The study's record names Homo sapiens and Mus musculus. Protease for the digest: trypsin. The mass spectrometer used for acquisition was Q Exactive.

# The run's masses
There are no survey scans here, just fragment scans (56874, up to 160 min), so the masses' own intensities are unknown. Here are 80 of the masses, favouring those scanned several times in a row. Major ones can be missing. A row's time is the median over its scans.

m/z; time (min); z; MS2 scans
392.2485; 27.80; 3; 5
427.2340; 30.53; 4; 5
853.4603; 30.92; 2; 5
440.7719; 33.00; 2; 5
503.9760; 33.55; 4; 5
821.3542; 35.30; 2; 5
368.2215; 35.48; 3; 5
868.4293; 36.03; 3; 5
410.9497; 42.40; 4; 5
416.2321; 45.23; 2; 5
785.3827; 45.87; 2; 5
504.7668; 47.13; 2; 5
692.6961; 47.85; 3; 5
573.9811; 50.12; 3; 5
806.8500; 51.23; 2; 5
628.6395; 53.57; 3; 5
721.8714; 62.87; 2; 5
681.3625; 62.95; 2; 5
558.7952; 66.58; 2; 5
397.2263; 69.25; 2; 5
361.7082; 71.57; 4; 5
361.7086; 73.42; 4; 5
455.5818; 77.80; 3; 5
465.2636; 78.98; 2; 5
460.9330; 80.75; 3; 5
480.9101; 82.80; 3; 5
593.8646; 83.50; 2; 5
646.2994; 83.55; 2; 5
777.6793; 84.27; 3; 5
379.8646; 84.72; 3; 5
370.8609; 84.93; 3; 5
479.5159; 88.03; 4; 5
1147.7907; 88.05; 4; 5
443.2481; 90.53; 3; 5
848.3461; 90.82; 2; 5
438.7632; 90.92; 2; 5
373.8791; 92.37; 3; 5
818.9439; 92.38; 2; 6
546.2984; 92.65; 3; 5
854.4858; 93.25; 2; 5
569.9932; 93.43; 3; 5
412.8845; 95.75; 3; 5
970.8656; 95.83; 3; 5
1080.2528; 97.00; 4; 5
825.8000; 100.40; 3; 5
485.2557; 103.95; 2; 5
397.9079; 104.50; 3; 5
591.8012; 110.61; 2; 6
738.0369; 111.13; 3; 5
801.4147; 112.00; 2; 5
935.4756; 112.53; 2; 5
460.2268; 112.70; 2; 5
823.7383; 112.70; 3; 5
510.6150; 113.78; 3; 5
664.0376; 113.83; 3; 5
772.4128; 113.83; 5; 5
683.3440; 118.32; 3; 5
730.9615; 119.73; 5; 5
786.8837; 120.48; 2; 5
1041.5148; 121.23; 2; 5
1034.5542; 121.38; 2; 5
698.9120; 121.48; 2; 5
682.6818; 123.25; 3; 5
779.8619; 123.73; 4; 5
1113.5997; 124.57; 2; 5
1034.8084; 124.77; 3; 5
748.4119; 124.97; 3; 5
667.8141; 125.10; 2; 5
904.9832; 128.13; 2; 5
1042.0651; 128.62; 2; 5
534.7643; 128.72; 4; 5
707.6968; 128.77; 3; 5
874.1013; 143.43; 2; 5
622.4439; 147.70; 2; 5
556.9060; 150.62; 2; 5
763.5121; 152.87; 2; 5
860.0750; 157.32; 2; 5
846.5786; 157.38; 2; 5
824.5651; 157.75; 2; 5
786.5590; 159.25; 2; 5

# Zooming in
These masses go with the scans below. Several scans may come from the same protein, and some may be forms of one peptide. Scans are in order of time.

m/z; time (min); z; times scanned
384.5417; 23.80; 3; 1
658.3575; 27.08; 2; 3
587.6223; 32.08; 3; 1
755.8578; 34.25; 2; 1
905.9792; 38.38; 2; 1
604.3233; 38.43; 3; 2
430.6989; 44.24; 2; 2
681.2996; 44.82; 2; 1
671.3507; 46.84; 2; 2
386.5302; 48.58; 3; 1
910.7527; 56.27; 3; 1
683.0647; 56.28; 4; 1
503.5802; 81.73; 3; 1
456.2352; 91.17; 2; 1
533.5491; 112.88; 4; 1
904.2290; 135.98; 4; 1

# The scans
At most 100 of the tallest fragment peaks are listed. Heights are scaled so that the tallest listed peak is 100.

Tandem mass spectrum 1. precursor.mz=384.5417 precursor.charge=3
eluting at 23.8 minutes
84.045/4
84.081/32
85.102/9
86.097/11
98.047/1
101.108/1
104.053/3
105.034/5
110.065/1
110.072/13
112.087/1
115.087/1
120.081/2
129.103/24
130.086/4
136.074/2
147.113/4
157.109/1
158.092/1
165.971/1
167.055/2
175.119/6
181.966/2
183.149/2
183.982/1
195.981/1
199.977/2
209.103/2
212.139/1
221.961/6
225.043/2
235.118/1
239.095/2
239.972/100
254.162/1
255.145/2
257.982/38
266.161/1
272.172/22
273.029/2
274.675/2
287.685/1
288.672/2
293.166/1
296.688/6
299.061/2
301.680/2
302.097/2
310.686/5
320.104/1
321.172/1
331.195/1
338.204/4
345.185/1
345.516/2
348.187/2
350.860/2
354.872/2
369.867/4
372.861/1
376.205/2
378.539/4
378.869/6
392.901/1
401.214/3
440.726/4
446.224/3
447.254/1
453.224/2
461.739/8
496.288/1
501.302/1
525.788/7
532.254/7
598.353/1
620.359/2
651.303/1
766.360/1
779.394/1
Best match: TKRPHMEPR (0.99)
Source protein: Serine/threonine-protein kinase N3 (PKN3, Q6P5Z2)
Peak annotations: imm. K-NH3 (84.081) | y2 (272.172) | imm. H (110.072) | y7++ (461.739) | y8++ (525.788) | y4 (532.254) | y1 (175.119) | precursor-NH3+++ (378.869) | b5++ (310.686) | precursor-H2O+++ (378.539) | imm. E-H2O (84.045) | b7++ (440.726) | y3 (401.214) | imm. M (104.053) | b6++ (376.205) | y2-NH3 (255.145) | y7-NH3++ (453.224) | b5 (620.359) | y8+++ (350.860) | b5-H2O++ (301.680) | y5-H2O (651.303) | imm. R-NH3 (112.087) | y1-H2O (157.109) | y6 (766.360) | b2-H2O (212.139) | y1-NH3 (158.092) | imm. K (101.108) | y2-H2O (254.162)

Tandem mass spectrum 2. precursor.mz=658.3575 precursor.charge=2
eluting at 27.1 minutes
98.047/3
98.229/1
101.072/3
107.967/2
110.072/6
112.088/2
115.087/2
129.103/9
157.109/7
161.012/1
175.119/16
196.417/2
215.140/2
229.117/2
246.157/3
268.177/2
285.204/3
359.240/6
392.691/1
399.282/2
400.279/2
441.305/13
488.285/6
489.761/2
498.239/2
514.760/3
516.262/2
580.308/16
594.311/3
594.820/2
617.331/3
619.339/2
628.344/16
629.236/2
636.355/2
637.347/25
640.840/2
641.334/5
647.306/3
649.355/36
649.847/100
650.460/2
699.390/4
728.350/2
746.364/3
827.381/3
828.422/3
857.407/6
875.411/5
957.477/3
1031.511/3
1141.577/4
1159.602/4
Best match: RQVSVEEAKNR (0.60); something unlisted (0.40)
Source protein: Ras-related protein Ral-A (RALA, P11233), if the peptide is right
Peak annotations: precursor-NH3++ (649.847) | precursor-H2O++ (649.355) | y1 (175.119) | y10++ (580.308) | y1-H2O (157.109) | y4 (488.285) | b10 (1141.577) | b6 (699.390) | y10 (1159.602) | y6 (746.364) | y5 (617.331) | b7 (828.422) | imm. Q (101.072) | imm. R-NH3 (112.088) | VE internal (229.117)

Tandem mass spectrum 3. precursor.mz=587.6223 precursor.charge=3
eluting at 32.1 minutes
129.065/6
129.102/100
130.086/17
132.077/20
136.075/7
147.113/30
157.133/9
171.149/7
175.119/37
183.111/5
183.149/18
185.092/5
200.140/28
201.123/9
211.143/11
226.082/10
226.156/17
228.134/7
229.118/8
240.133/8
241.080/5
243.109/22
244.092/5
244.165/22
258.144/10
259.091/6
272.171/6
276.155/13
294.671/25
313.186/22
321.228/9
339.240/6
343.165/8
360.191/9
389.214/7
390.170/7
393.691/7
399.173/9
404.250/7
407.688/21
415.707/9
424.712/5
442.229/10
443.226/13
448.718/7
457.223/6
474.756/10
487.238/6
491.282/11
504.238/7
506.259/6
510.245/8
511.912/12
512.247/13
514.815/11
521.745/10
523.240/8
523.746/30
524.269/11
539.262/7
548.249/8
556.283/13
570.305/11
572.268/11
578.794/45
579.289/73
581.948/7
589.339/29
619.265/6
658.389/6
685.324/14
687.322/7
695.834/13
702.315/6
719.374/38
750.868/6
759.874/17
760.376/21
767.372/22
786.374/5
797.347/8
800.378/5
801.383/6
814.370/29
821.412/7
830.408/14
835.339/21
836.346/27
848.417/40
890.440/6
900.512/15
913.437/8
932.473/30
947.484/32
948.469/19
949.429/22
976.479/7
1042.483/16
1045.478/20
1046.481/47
Best match: NQKGQEEVEMPSKEK (0.99)
Source protein: Protein RRP5 homolog (PDCD11, Q14690)
Peak annotations: y1-H2O (129.102) | y7 (848.417) | y6 (719.374) | y8 (947.484) | y1 (147.113) | b7 (814.370) | y5++ (294.671) | b2 (243.109) | PSK internal (313.186) | b7++ (407.688) | y13++ isotope (760.376) | y13++ (759.874) | y1-NH3 (130.086) | b9 (1042.483) | b6 (685.324) | y7-H2O (830.408) | y2 (276.155) | KGQE internal (443.226) | y12++ (695.834) | b5 (556.283) | y4 (491.282) | PSKE internal (442.229) | b2-NH3 (226.082) | b9++ (521.745) | y2-H2O (258.144) | b7-NH3++ (399.173) | y6++ (360.191) | y7-H2O++ (415.707) | b6++ (343.165) | b7-NH3 (797.347) | b8 (913.437) | y12-NH3++ (687.322) | y3 (404.250) | precursor-NH3+++ (581.948) | b5-NH3 (539.262) | b8++ (457.223) | y13-H2O++ (750.868) | a7 (786.374) | y7++ (424.712)

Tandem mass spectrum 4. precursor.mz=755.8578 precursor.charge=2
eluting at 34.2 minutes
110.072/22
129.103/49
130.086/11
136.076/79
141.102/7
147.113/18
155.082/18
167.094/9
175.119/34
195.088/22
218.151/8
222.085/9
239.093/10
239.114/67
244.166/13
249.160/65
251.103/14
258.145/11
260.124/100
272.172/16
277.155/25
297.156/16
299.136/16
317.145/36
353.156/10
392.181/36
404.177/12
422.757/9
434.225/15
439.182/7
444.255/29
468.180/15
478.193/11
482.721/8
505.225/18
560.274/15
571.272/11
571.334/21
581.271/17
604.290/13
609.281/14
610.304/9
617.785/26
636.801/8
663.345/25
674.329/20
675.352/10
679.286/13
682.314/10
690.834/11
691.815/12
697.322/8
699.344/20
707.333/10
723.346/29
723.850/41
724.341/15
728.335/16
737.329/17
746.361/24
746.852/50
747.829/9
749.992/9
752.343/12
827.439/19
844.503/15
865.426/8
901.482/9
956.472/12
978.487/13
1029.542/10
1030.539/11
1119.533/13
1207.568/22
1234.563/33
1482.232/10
Best match: YLDYEKQHGTEK (0.90)
Source protein: Protein RRP5 homolog (PDCD11, Q14690)
Peak annotations: imm. Y (136.076) | a2 (249.160) | precursor-H2O++ (746.852) | y1-H2O (129.103) | b3 (392.181) | y10 (1234.563) | y10++ (617.785) | b2 (277.155) | imm. H (110.072) | y6 (699.344) | y11++ (674.329) | y7 (827.439) | y1 (147.113) | y9++ (560.274) | y4 (434.225) | b10-H2O++ (609.281) | y9 (1119.533) | y8 (956.472) | y5 (571.272) | y1-NH3 (130.086) | y2-H2O (258.145) | y6-NH3 (682.314)

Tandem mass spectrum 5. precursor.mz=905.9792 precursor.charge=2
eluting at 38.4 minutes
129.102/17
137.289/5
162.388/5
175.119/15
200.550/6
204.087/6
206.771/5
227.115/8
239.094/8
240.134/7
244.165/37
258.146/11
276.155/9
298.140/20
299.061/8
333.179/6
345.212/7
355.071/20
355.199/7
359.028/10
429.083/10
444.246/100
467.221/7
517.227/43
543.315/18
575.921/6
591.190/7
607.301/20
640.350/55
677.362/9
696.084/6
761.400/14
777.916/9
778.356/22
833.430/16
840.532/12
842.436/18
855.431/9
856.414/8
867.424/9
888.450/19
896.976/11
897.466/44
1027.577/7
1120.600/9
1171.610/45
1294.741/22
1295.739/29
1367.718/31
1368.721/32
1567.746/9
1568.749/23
Best match: KEGSDGPLATSKPVPAEK (0.90)
Source protein: Signal recognition particle receptor subunit alpha (SRPRA, P08240)
Peak annotations: y4 (444.246) | b12 (1171.610) | precursor-NH3++ (897.466) | b5 (517.227) | b14 isotope (1368.721) | b14 (1367.718) | y13 isotope (1295.739) | y13 (1294.741) | b3-NH3 (298.140) | y5 (543.315) | y1-H2O (129.102) | y17-NH3++ (833.430) | b2 (258.146) | precursor-H2O++ (896.976) | y2 (276.155) | b9 (855.431) | b2-H2O (240.134) | y10 (1027.577)

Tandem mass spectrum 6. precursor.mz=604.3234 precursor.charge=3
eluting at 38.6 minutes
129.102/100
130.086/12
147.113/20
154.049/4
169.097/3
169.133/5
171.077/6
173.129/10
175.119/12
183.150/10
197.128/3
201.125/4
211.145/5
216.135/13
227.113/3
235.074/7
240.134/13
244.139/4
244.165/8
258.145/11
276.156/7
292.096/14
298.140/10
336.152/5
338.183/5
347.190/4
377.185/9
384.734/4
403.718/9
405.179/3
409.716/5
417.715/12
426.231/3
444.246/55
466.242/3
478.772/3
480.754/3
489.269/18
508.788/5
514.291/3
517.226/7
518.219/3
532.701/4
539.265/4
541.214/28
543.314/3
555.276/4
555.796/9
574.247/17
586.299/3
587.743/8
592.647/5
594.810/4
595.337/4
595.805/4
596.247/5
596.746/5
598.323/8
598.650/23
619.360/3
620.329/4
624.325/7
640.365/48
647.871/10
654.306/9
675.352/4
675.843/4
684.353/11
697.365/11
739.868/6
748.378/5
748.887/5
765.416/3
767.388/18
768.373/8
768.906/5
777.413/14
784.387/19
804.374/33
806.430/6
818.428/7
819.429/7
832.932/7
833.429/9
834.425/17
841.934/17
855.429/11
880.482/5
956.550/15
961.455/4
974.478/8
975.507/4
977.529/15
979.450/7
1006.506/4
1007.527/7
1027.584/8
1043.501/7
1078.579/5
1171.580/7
The same neutral mass as scan 5, at another charge and at about the same time. Shared peaks include scan 5's b2, b5, b9, y2, y4, y5 and y10.
Best match: KEGSDGPLATSKPVPAEK (0.99)
Source protein: Signal recognition particle receptor subunit alpha (SRPRA, P08240)
Peak annotations: y1-H2O (129.102) | y4 (444.246) | y6 (640.365) | precursor-NH3+++ (598.650) | y1 (147.113) | b8 (784.387) | y17++ (841.934) | b6 (574.247) | y9 (956.550) | y16++ (777.413) | SK internal (216.135) | b2-H2O (240.134) | y1-NH3 (130.086) | b9 (855.429) | b2 (258.145) | b14++ (684.353) | y13++ (647.871) | b3-NH3 (298.140) | PL-CO internal (183.150) | y17-NH3++ (833.429) | y10 (1027.584) | precursor-H2O+++ (598.323) | b11 (1043.501) | y2 (276.156) | b12 (1171.580) | b5 (517.226) | b17++ (832.932) | b7++ (336.152) | y16-NH3++ (768.906) | PL internal (211.145) | PV-CO internal (169.133) | b14-NH3++ (675.843) | b14-H2O++ (675.352) | y7++ (384.734) | y3 (347.190) | PA internal (169.097) | PV internal (197.128) | y4-H2O (426.231) | y10++ (514.291) | y9++ (478.772) | b12++ (586.299) | y5 (543.314) | y12++ (619.360)

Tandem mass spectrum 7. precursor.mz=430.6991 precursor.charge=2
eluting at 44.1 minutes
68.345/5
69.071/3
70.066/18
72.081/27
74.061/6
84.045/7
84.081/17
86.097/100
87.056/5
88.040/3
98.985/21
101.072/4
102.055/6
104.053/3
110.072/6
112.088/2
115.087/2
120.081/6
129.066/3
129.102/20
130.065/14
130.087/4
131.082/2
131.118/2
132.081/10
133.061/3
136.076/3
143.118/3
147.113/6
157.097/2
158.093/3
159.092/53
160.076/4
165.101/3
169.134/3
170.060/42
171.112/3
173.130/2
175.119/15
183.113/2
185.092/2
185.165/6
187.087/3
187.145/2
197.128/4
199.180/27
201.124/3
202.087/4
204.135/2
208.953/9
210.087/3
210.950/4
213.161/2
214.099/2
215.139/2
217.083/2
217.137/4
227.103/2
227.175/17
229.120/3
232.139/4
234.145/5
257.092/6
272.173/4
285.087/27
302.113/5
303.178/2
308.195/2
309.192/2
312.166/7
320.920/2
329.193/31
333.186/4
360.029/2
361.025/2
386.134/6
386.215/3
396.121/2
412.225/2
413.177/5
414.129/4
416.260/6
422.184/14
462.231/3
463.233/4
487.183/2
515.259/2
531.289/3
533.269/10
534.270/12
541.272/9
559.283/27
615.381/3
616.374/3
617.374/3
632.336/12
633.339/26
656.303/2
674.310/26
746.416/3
Best match: WDETPGR (0.80); something unlisted (0.20)
Source protein: Splicing factor 3B subunit 1 (SF3B1, O75533), if the peptide is right
Peak annotations: imm. W (159.092) | y3 (329.193) | y5 (559.283) | y6 (674.310) | imm. P (70.066) | y1 (175.119) | precursor-NH3++ (422.184) | y5-H2O (541.272) | y3-NH3 (312.166) | imm. E-H2O (84.045) | imm. E (102.055) | imm. T (74.061) | b2 (302.113) | y2 (232.139) | y1-NH3 (158.093) | imm. D (88.040) | imm. R-NH3 (112.088) | y6-H2O (656.303)

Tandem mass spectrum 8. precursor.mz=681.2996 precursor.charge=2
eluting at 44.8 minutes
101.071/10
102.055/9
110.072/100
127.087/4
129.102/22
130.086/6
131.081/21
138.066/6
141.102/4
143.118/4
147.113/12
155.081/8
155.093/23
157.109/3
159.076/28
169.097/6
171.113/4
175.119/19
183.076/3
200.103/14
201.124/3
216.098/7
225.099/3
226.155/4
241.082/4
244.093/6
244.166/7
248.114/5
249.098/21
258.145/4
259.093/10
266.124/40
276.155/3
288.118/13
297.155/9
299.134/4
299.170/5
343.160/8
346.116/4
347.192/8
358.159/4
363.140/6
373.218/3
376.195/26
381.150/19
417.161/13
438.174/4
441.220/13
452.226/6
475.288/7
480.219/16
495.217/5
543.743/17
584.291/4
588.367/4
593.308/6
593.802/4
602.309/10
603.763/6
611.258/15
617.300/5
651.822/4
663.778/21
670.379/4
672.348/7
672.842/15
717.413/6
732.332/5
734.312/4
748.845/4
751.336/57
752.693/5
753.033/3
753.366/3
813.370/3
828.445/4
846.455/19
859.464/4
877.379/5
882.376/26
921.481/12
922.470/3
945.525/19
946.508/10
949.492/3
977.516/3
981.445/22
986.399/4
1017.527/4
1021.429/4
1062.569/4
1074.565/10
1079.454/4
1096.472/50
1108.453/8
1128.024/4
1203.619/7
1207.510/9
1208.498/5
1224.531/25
Best match: HQDVMPYDSNR (0.99)
Source protein: Tyrosine-protein phosphatase non-receptor type 23 (PTPN23, Q9H3S7)
Peak annotations: imm. H (110.072) | y6 (751.336) | y9 (1096.472) | b2 (266.124) | y3 (376.195) | y7 (882.376) | y10 (1224.531) | y8 (981.445) | b2-NH3 (249.098) | b3 (381.150) | y1 (175.119) | b4 (480.219) | b5 (611.258) | imm. Q (101.071) | y10-NH3 (1207.510) | QDV internal (343.160) | QD-CO internal (216.098) | QD internal (244.093) | a4 (452.226) | b3-H2O (363.140) | y10-H2O++ (603.763) | b2-H2O (248.114) | y9-NH3 (1079.454) | y6-NH3 (734.312) | b8 (986.399) | y1-H2O (157.109)

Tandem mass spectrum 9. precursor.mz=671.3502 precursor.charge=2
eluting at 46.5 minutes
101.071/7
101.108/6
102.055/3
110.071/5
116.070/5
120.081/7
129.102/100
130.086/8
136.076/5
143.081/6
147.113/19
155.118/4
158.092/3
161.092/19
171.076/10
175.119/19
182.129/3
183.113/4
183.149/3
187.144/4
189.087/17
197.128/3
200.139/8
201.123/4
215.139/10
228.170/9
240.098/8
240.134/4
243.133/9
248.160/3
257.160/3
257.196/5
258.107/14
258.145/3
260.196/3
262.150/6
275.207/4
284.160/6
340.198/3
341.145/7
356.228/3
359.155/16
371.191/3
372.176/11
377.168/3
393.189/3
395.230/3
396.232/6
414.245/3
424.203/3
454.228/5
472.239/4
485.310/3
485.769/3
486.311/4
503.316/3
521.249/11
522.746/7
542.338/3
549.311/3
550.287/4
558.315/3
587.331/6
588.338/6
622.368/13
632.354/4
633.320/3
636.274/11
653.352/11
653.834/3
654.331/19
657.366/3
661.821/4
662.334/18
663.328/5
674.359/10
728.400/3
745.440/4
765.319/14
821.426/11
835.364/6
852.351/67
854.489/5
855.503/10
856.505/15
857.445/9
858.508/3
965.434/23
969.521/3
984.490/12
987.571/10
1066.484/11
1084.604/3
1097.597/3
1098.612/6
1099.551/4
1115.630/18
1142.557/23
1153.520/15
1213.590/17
Best match: KAGTYFSNQAVR (0.99)
Source protein: Protein RRP5 homolog (PDCD11, Q14690)
Peak annotations: y10 (1142.557) | y1 (175.119) | y11 (1213.590) | y8 (984.490) | y7 (821.426) | y6 (674.359) | b2 (200.139) | imm. Q (101.071) | imm. F (120.081) | a1 (101.108) | y5 (587.331) | imm. Y (136.076) | b2-NH3 (183.113) | b3-NH3 (240.134) | b2-H2O (182.129) | b3 (257.160) | y1-NH3 (158.092) | b4-H2O (340.198)
Likely interfering peptide: TSSTLSEDQMSR, charge 2, m/z 671.30; its peaks: b2 (189.087) | y2 (262.150) | b4 (377.168) | y3 (393.189) | y4 (521.249) | y5 (636.274) | y6 (765.319) | y7 (852.351) | y8 (965.434) | y9 (1066.484) | y10 (1153.520)

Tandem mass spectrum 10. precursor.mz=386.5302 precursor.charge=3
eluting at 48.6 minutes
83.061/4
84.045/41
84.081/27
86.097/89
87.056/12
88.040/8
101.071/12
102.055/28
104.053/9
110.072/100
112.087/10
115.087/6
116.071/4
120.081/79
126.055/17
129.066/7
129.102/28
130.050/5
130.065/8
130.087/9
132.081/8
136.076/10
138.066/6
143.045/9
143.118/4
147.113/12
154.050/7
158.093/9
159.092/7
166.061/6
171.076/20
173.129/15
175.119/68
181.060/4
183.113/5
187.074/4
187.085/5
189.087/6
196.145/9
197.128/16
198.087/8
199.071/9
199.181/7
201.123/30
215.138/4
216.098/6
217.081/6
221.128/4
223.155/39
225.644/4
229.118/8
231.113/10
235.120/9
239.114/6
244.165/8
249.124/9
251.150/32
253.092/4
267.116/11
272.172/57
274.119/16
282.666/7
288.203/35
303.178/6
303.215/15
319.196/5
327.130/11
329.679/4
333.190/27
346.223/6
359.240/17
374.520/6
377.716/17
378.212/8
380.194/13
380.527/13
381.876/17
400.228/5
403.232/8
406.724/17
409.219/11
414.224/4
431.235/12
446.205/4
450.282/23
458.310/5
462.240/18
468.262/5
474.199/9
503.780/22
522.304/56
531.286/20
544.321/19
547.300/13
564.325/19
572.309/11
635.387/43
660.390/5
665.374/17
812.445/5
Best match: no confident match

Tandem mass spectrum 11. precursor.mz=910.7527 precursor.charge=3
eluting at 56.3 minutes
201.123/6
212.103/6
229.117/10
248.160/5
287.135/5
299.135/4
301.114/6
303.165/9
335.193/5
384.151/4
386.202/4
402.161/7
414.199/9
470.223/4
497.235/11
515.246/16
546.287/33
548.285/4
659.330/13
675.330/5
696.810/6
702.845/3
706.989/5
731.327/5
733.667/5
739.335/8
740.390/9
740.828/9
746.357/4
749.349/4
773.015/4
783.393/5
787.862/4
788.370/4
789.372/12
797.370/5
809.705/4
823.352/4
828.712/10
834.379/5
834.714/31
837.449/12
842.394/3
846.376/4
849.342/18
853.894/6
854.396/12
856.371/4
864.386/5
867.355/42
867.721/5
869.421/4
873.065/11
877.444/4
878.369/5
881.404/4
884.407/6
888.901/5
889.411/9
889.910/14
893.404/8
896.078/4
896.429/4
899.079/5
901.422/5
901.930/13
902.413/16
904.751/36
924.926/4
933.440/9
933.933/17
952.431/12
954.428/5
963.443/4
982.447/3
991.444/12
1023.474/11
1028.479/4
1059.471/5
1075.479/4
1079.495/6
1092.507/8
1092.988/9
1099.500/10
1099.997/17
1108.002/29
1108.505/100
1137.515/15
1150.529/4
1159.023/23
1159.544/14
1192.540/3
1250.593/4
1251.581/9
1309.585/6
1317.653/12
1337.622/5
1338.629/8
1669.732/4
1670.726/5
Best match: LDGQTPHDERQ(+0.98)DSINAYNEPNSTK (0.55); LDGQTPHDERQDSINAYNEPNSTK with an M+1 precursor (0.20); something unlisted (0.25)
Source protein: SWI/SNF-related matrix-associated actin-dependent regulator of chromatin subfamily A member 5 (SMARCA5, O60264), if the peptide is right
Peak annotations, assuming the first: y19++ (1108.505) | precursor-H2O+++ (904.751) | y5 (546.287) | y22+++ (834.714) | y20++ (1159.023) | y19-NH3++ (1099.997) | y16++ (933.933) | b5 (515.246) | y10 (1137.515) | b16++ (889.910) | b15++ (854.396) | y7 (789.372) | y8 (952.431) | y17++ (991.444) | b5-H2O (497.235) | y9 (1023.474) | b2 (229.117) | y19-H2O++ (1099.500) | y22++ (1251.581) | b13++ (740.828) | b4 (414.199) | b19++ (1092.988) | DGQT internal (402.161) | DGQ internal (301.114) | a2 (201.123) | PN internal (212.103) | GQT internal (287.135) | y6 (675.330) | b14++ (797.370) | y3 (335.193) | y2 (248.160) | b8 (864.386) | y12 (1337.622) | b8-H2O (846.376) | y11 (1250.593) | y20-NH3++ (1150.529) | b16-NH3++ (881.404) | a4 (386.202) | b14-H2O++ (788.370) | y15++ (869.421) | PNS internal (299.135) | b7 (749.349) | y16-H2O++ (924.926) | y17-H2O++ (982.447)

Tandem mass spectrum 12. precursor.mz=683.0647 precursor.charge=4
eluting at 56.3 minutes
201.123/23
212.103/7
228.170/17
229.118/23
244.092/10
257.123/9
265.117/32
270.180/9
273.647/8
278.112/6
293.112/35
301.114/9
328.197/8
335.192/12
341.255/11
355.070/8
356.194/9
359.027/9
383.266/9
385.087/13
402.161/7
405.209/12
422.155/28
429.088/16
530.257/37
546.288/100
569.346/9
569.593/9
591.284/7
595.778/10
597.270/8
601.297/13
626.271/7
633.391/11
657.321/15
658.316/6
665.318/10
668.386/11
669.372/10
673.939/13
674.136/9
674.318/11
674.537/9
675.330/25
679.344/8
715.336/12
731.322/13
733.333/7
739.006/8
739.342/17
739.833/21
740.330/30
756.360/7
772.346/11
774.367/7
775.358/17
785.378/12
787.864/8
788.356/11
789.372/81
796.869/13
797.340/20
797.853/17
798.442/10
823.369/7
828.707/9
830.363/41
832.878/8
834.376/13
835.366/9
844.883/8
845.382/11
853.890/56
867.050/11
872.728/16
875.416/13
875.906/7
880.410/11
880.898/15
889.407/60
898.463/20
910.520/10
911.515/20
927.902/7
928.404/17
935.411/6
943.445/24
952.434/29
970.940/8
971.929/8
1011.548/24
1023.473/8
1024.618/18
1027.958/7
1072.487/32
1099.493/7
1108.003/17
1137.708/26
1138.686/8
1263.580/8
Best match: LDGQTPHDERQDSINAYNEPNSTK (0.90)
Source protein: SWI/SNF-related matrix-associated actin-dependent regulator of chromatin subfamily A member 5 (SMARCA5, O60264)
Peak annotations: y5 (546.288) | y7 (789.372) | b16++ (889.407) | b15++ (853.890) | b13++ (740.330) | y8 (952.434) | y6 (675.330) | a2 (201.123) | b2 (229.118) | y19+++ isotope (739.342) | y19++ (1108.003) | y23+++ (872.728) | b16-NH3++ (880.898) | y6-H2O (657.321) | y22+++ (834.376) | b13-H2O++ (731.322) | b14++ (796.869) | y3 (335.192) | b15-NH3++ (845.382) | b14-NH3++ (788.356) | y7-NH3 (772.346) | b16-H2O++ (880.410) | QD internal (244.092) | DGQ internal (301.114) | b15+++ (569.593) | y9 (1023.473) | b17++ (970.940) | b15-H2O++ (844.883) | y5++ (273.647) | y19+++ (739.006) | b14-H2O++ (787.864) | DGQT internal (402.161) | b18++ (1027.958) | PN internal (212.103) | y19-NH3++ (1099.493) | y8-NH3 (935.411) | YN internal (278.112)

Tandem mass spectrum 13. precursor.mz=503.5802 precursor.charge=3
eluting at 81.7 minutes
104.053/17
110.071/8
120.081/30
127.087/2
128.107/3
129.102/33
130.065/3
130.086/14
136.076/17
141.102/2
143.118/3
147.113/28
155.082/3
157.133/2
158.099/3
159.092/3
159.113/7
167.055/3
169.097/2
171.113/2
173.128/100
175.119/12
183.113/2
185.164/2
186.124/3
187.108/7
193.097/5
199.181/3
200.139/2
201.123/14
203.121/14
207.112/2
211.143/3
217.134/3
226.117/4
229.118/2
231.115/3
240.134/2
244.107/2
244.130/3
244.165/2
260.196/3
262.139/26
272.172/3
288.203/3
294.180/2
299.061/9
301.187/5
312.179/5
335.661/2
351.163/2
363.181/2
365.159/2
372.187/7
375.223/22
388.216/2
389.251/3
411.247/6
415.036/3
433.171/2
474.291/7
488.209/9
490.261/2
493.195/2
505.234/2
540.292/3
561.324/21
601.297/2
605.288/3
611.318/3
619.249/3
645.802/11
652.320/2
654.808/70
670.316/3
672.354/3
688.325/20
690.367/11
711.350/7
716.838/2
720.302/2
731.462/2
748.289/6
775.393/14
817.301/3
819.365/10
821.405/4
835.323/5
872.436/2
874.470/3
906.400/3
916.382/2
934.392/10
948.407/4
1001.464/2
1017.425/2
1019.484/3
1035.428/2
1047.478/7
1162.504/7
Best match: SLSREDMESVLDK (0.99)
Source protein: Signal recognition particle receptor subunit alpha (SRPRA, P08240)
Peak annotations: a2 (173.128) | y11++ (654.808) | y1-H2O (129.102) | y1 (147.113) | y2 (262.139) | y3 (375.223) | y5 (561.324) | b6 (688.325) | imm. M (104.053) | b2 (201.123) | y1-NH3 (130.086) | y6 (690.367) | y11-H2O++ (645.802) | b7 (819.365) | SRED internal (488.209) | SV-CO internal (159.113) | y12++ (711.350) | y4 (474.291) | SV internal (187.108) | y7 (821.405) | b8 (948.407) | y6-H2O (672.354) | y2-H2O (244.130) | b6-H2O (670.316) | LD internal (229.118) | b9-H2O (1017.425) | SV-H2O internal (169.097) | b2-H2O (183.113) | b6-H2O++ (335.661)

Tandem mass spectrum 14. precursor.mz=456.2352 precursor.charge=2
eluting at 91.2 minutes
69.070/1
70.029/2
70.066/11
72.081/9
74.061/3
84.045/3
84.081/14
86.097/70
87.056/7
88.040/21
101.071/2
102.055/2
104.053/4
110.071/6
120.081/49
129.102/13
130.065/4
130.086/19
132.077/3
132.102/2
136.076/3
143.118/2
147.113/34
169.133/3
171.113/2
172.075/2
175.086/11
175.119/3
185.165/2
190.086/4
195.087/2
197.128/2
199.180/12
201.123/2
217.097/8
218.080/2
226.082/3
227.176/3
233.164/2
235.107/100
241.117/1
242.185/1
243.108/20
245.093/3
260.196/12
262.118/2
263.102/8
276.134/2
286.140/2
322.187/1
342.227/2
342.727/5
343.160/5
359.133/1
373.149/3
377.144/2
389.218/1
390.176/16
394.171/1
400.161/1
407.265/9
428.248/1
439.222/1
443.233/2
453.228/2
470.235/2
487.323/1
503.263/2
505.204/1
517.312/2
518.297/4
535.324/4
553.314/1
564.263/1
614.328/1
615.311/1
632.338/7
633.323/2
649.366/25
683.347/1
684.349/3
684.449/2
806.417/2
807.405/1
Best match: DFNQFIK (0.99)
Source protein: SWI/SNF-related matrix-associated actin-dependent regulator of chromatin subfamily A member 5 (SMARCA5, O60264) (or a close relative)
Peak annotations: a2 (235.107) | imm. L/I (86.097) | imm. F (120.081) | y1 (147.113) | y5 (649.366) | a1 (88.040) | NQ internal (243.108) | y1-NH3 (130.086) | FNQ internal (390.176) | imm. K-NH3 (84.081) | y1-H2O (129.102) | y2 (260.196) | y3 (407.265) | b2 (263.102) | y5-NH3 (632.338) | imm. N (87.056) | y4-NH3 (518.297) | y4 (535.324) | b2-H2O (245.093) | imm. Q-NH3 (84.045) | y4-H2O (517.312) | NQFI internal (503.263) | FN internal (262.118) | QF internal (276.134) | imm. Q (101.071) | b3 (377.144) | b4 (505.204) | QFI internal (389.218) | y2-H2O (242.185) | b3-H2O (359.133)

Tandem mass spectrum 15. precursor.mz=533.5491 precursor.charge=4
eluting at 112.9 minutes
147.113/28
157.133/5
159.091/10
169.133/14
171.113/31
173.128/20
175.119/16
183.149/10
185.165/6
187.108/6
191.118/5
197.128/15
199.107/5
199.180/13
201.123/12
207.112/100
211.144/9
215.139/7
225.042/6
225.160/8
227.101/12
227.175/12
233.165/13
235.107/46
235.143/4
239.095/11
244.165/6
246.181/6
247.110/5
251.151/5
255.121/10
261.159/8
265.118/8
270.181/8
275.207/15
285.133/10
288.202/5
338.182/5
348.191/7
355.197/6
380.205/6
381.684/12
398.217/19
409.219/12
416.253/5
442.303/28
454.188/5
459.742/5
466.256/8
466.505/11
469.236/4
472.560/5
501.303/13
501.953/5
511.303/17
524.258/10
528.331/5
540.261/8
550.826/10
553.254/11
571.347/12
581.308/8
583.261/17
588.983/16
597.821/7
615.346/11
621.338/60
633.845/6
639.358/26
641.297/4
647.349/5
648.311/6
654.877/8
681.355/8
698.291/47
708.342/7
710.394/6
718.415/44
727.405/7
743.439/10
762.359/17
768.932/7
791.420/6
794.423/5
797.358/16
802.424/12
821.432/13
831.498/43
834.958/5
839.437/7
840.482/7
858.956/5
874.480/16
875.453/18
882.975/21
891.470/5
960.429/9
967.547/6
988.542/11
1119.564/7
Best match: GLVPPMHLADILMKNPEKK (0.99)
Source protein: Protein RRP5 homolog (PDCD11, Q14690)
Peak annotations: y16+++ (621.338) | b2 (171.113) | y1 (147.113) | y15++ (882.975) | y15+++ (588.983) | y7 (874.480) | y2 (275.207) | y4 (501.303) | y5 (615.346) | y16++++ isotope (466.505) | y9++ (550.826) | y6 (743.439) | b3 (270.181) | y16++++ (466.256) | y13++ (768.932)

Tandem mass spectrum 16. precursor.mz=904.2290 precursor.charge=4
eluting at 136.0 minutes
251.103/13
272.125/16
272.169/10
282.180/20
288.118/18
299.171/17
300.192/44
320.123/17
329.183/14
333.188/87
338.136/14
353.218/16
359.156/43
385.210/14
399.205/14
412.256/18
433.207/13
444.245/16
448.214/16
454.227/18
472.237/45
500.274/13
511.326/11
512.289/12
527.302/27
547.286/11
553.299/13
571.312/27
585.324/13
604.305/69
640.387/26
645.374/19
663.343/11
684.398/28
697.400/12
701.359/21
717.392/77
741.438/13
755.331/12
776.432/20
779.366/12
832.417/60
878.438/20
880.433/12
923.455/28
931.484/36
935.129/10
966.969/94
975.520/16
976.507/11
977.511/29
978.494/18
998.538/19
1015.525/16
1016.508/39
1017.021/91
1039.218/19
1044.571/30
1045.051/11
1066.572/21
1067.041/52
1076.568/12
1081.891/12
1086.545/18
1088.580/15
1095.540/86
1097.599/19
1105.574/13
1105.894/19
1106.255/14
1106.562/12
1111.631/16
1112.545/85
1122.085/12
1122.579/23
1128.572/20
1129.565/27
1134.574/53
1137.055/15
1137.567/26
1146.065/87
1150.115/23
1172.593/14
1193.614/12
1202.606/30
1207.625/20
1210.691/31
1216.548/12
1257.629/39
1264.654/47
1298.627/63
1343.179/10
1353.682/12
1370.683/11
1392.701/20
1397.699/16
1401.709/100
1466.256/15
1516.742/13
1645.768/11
Best match: VLSAEALKPGMLLTGTVSSLEDHGYLVDIGVDGTR (0.99)
Source protein: Protein RRP5 homolog (PDCD11, Q14690)
Peak annotations: y13 (1401.709) | y18++ (966.969) | y22++ (1146.065) | y3 (333.188) | y21++ (1095.540) | y7 (717.392) | y6 (604.305) | y8 (832.417) | y33+++ (1134.574) | y20++ (1067.041) | y12 (1264.654) | b3 (300.192) | SAEA internal (359.156) | y19++ (1016.508) | y9 (931.484) | b12 (1210.691) | y23++ (1202.606) | y10 (1044.571) | y28+++ (977.511) | y17++ (923.455) | b7 (684.398) | b6 (571.312) | y22-NH3++ (1137.567) | y13++ (701.359) | b3-H2O (282.180) | y11 (1207.625) | y27-H2O++ (1392.701) | b11 (1097.599) | SAE internal (288.118) | y21-H2O++ (1086.545) | b4-H2O (353.218) | y4 (448.214) | AEA internal (272.125) | y22-H2O++ (1137.055) | AEAL internal (385.210) | PGML internal (399.205) | y32+++ (1105.574) | b5 (500.274) | y14 (1516.742) | b6-H2O (553.299) | PGMLL internal (512.289) | y31+++ (1081.891) | y23-H2O++ (1193.614) | y5 (547.286) | y15 (1645.768)

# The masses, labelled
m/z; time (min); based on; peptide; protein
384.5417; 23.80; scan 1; TKRPHMEPR; PKN3
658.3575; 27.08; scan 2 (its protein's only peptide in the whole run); RQVSVEEAKNR (uncertain); RALA, if the peptide is right (rests on one peptide)
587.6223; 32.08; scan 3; NQKGQEEVEMPSKEK; PDCD11
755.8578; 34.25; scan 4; YLDYEKQHGTEK; PDCD11
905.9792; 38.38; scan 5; KEGSDGPLATSKPVPAEK; SRPRA
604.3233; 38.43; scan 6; KEGSDGPLATSKPVPAEK; SRPRA
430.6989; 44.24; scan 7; WDETPGR (uncertain); SF3B1, if the peptide is right
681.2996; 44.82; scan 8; HQDVMPYDSNR; PTPN23
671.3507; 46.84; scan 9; KAGTYFSNQAVR; PDCD11
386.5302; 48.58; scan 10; unknown; -
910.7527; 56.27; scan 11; LDGQTPHDERQ(+0.98)DSINAYNEPNSTK (uncertain); SMARCA5, if the peptide is right
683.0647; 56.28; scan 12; LDGQTPHDERQDSINAYNEPNSTK; SMARCA5
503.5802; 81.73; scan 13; SLSREDMESVLDK; SRPRA
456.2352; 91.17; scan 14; DFNQFIK; SMARCA5 (or a close relative)
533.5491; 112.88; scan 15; GLVPPMHLADILMKNPEKK; PDCD11
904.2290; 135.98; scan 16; VLSAEALKPGMLLTGTVSSLEDHGYLVDIGVDGTR; PDCD11

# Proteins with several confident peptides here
- Scans 3, 4, 9, 15 and 16: 5 peptides of Protein RRP5 homolog (PDCD11, Q14690). These scans cover residues 178-212, 317-328, 478-496, 1443-1457 and 1838-1849 of its 1871 residues.
- Scans 5, 6 and 13: 2 peptides of Signal recognition particle receptor subunit alpha (SRPRA, P08240). These scans cover residues 174-191 and 332-344 of its 638 residues.
- Scans 12 and 14: 2 peptides of SWI/SNF-related matrix-associated actin-dependent regulator of chromatin subfamily A member 5 (SMARCA5, O60264). These scans cover residues 529-552 and 849-855 of its 1052 residues. 1 of the peptides could also come from a close relative. Scan 11 may belong here too.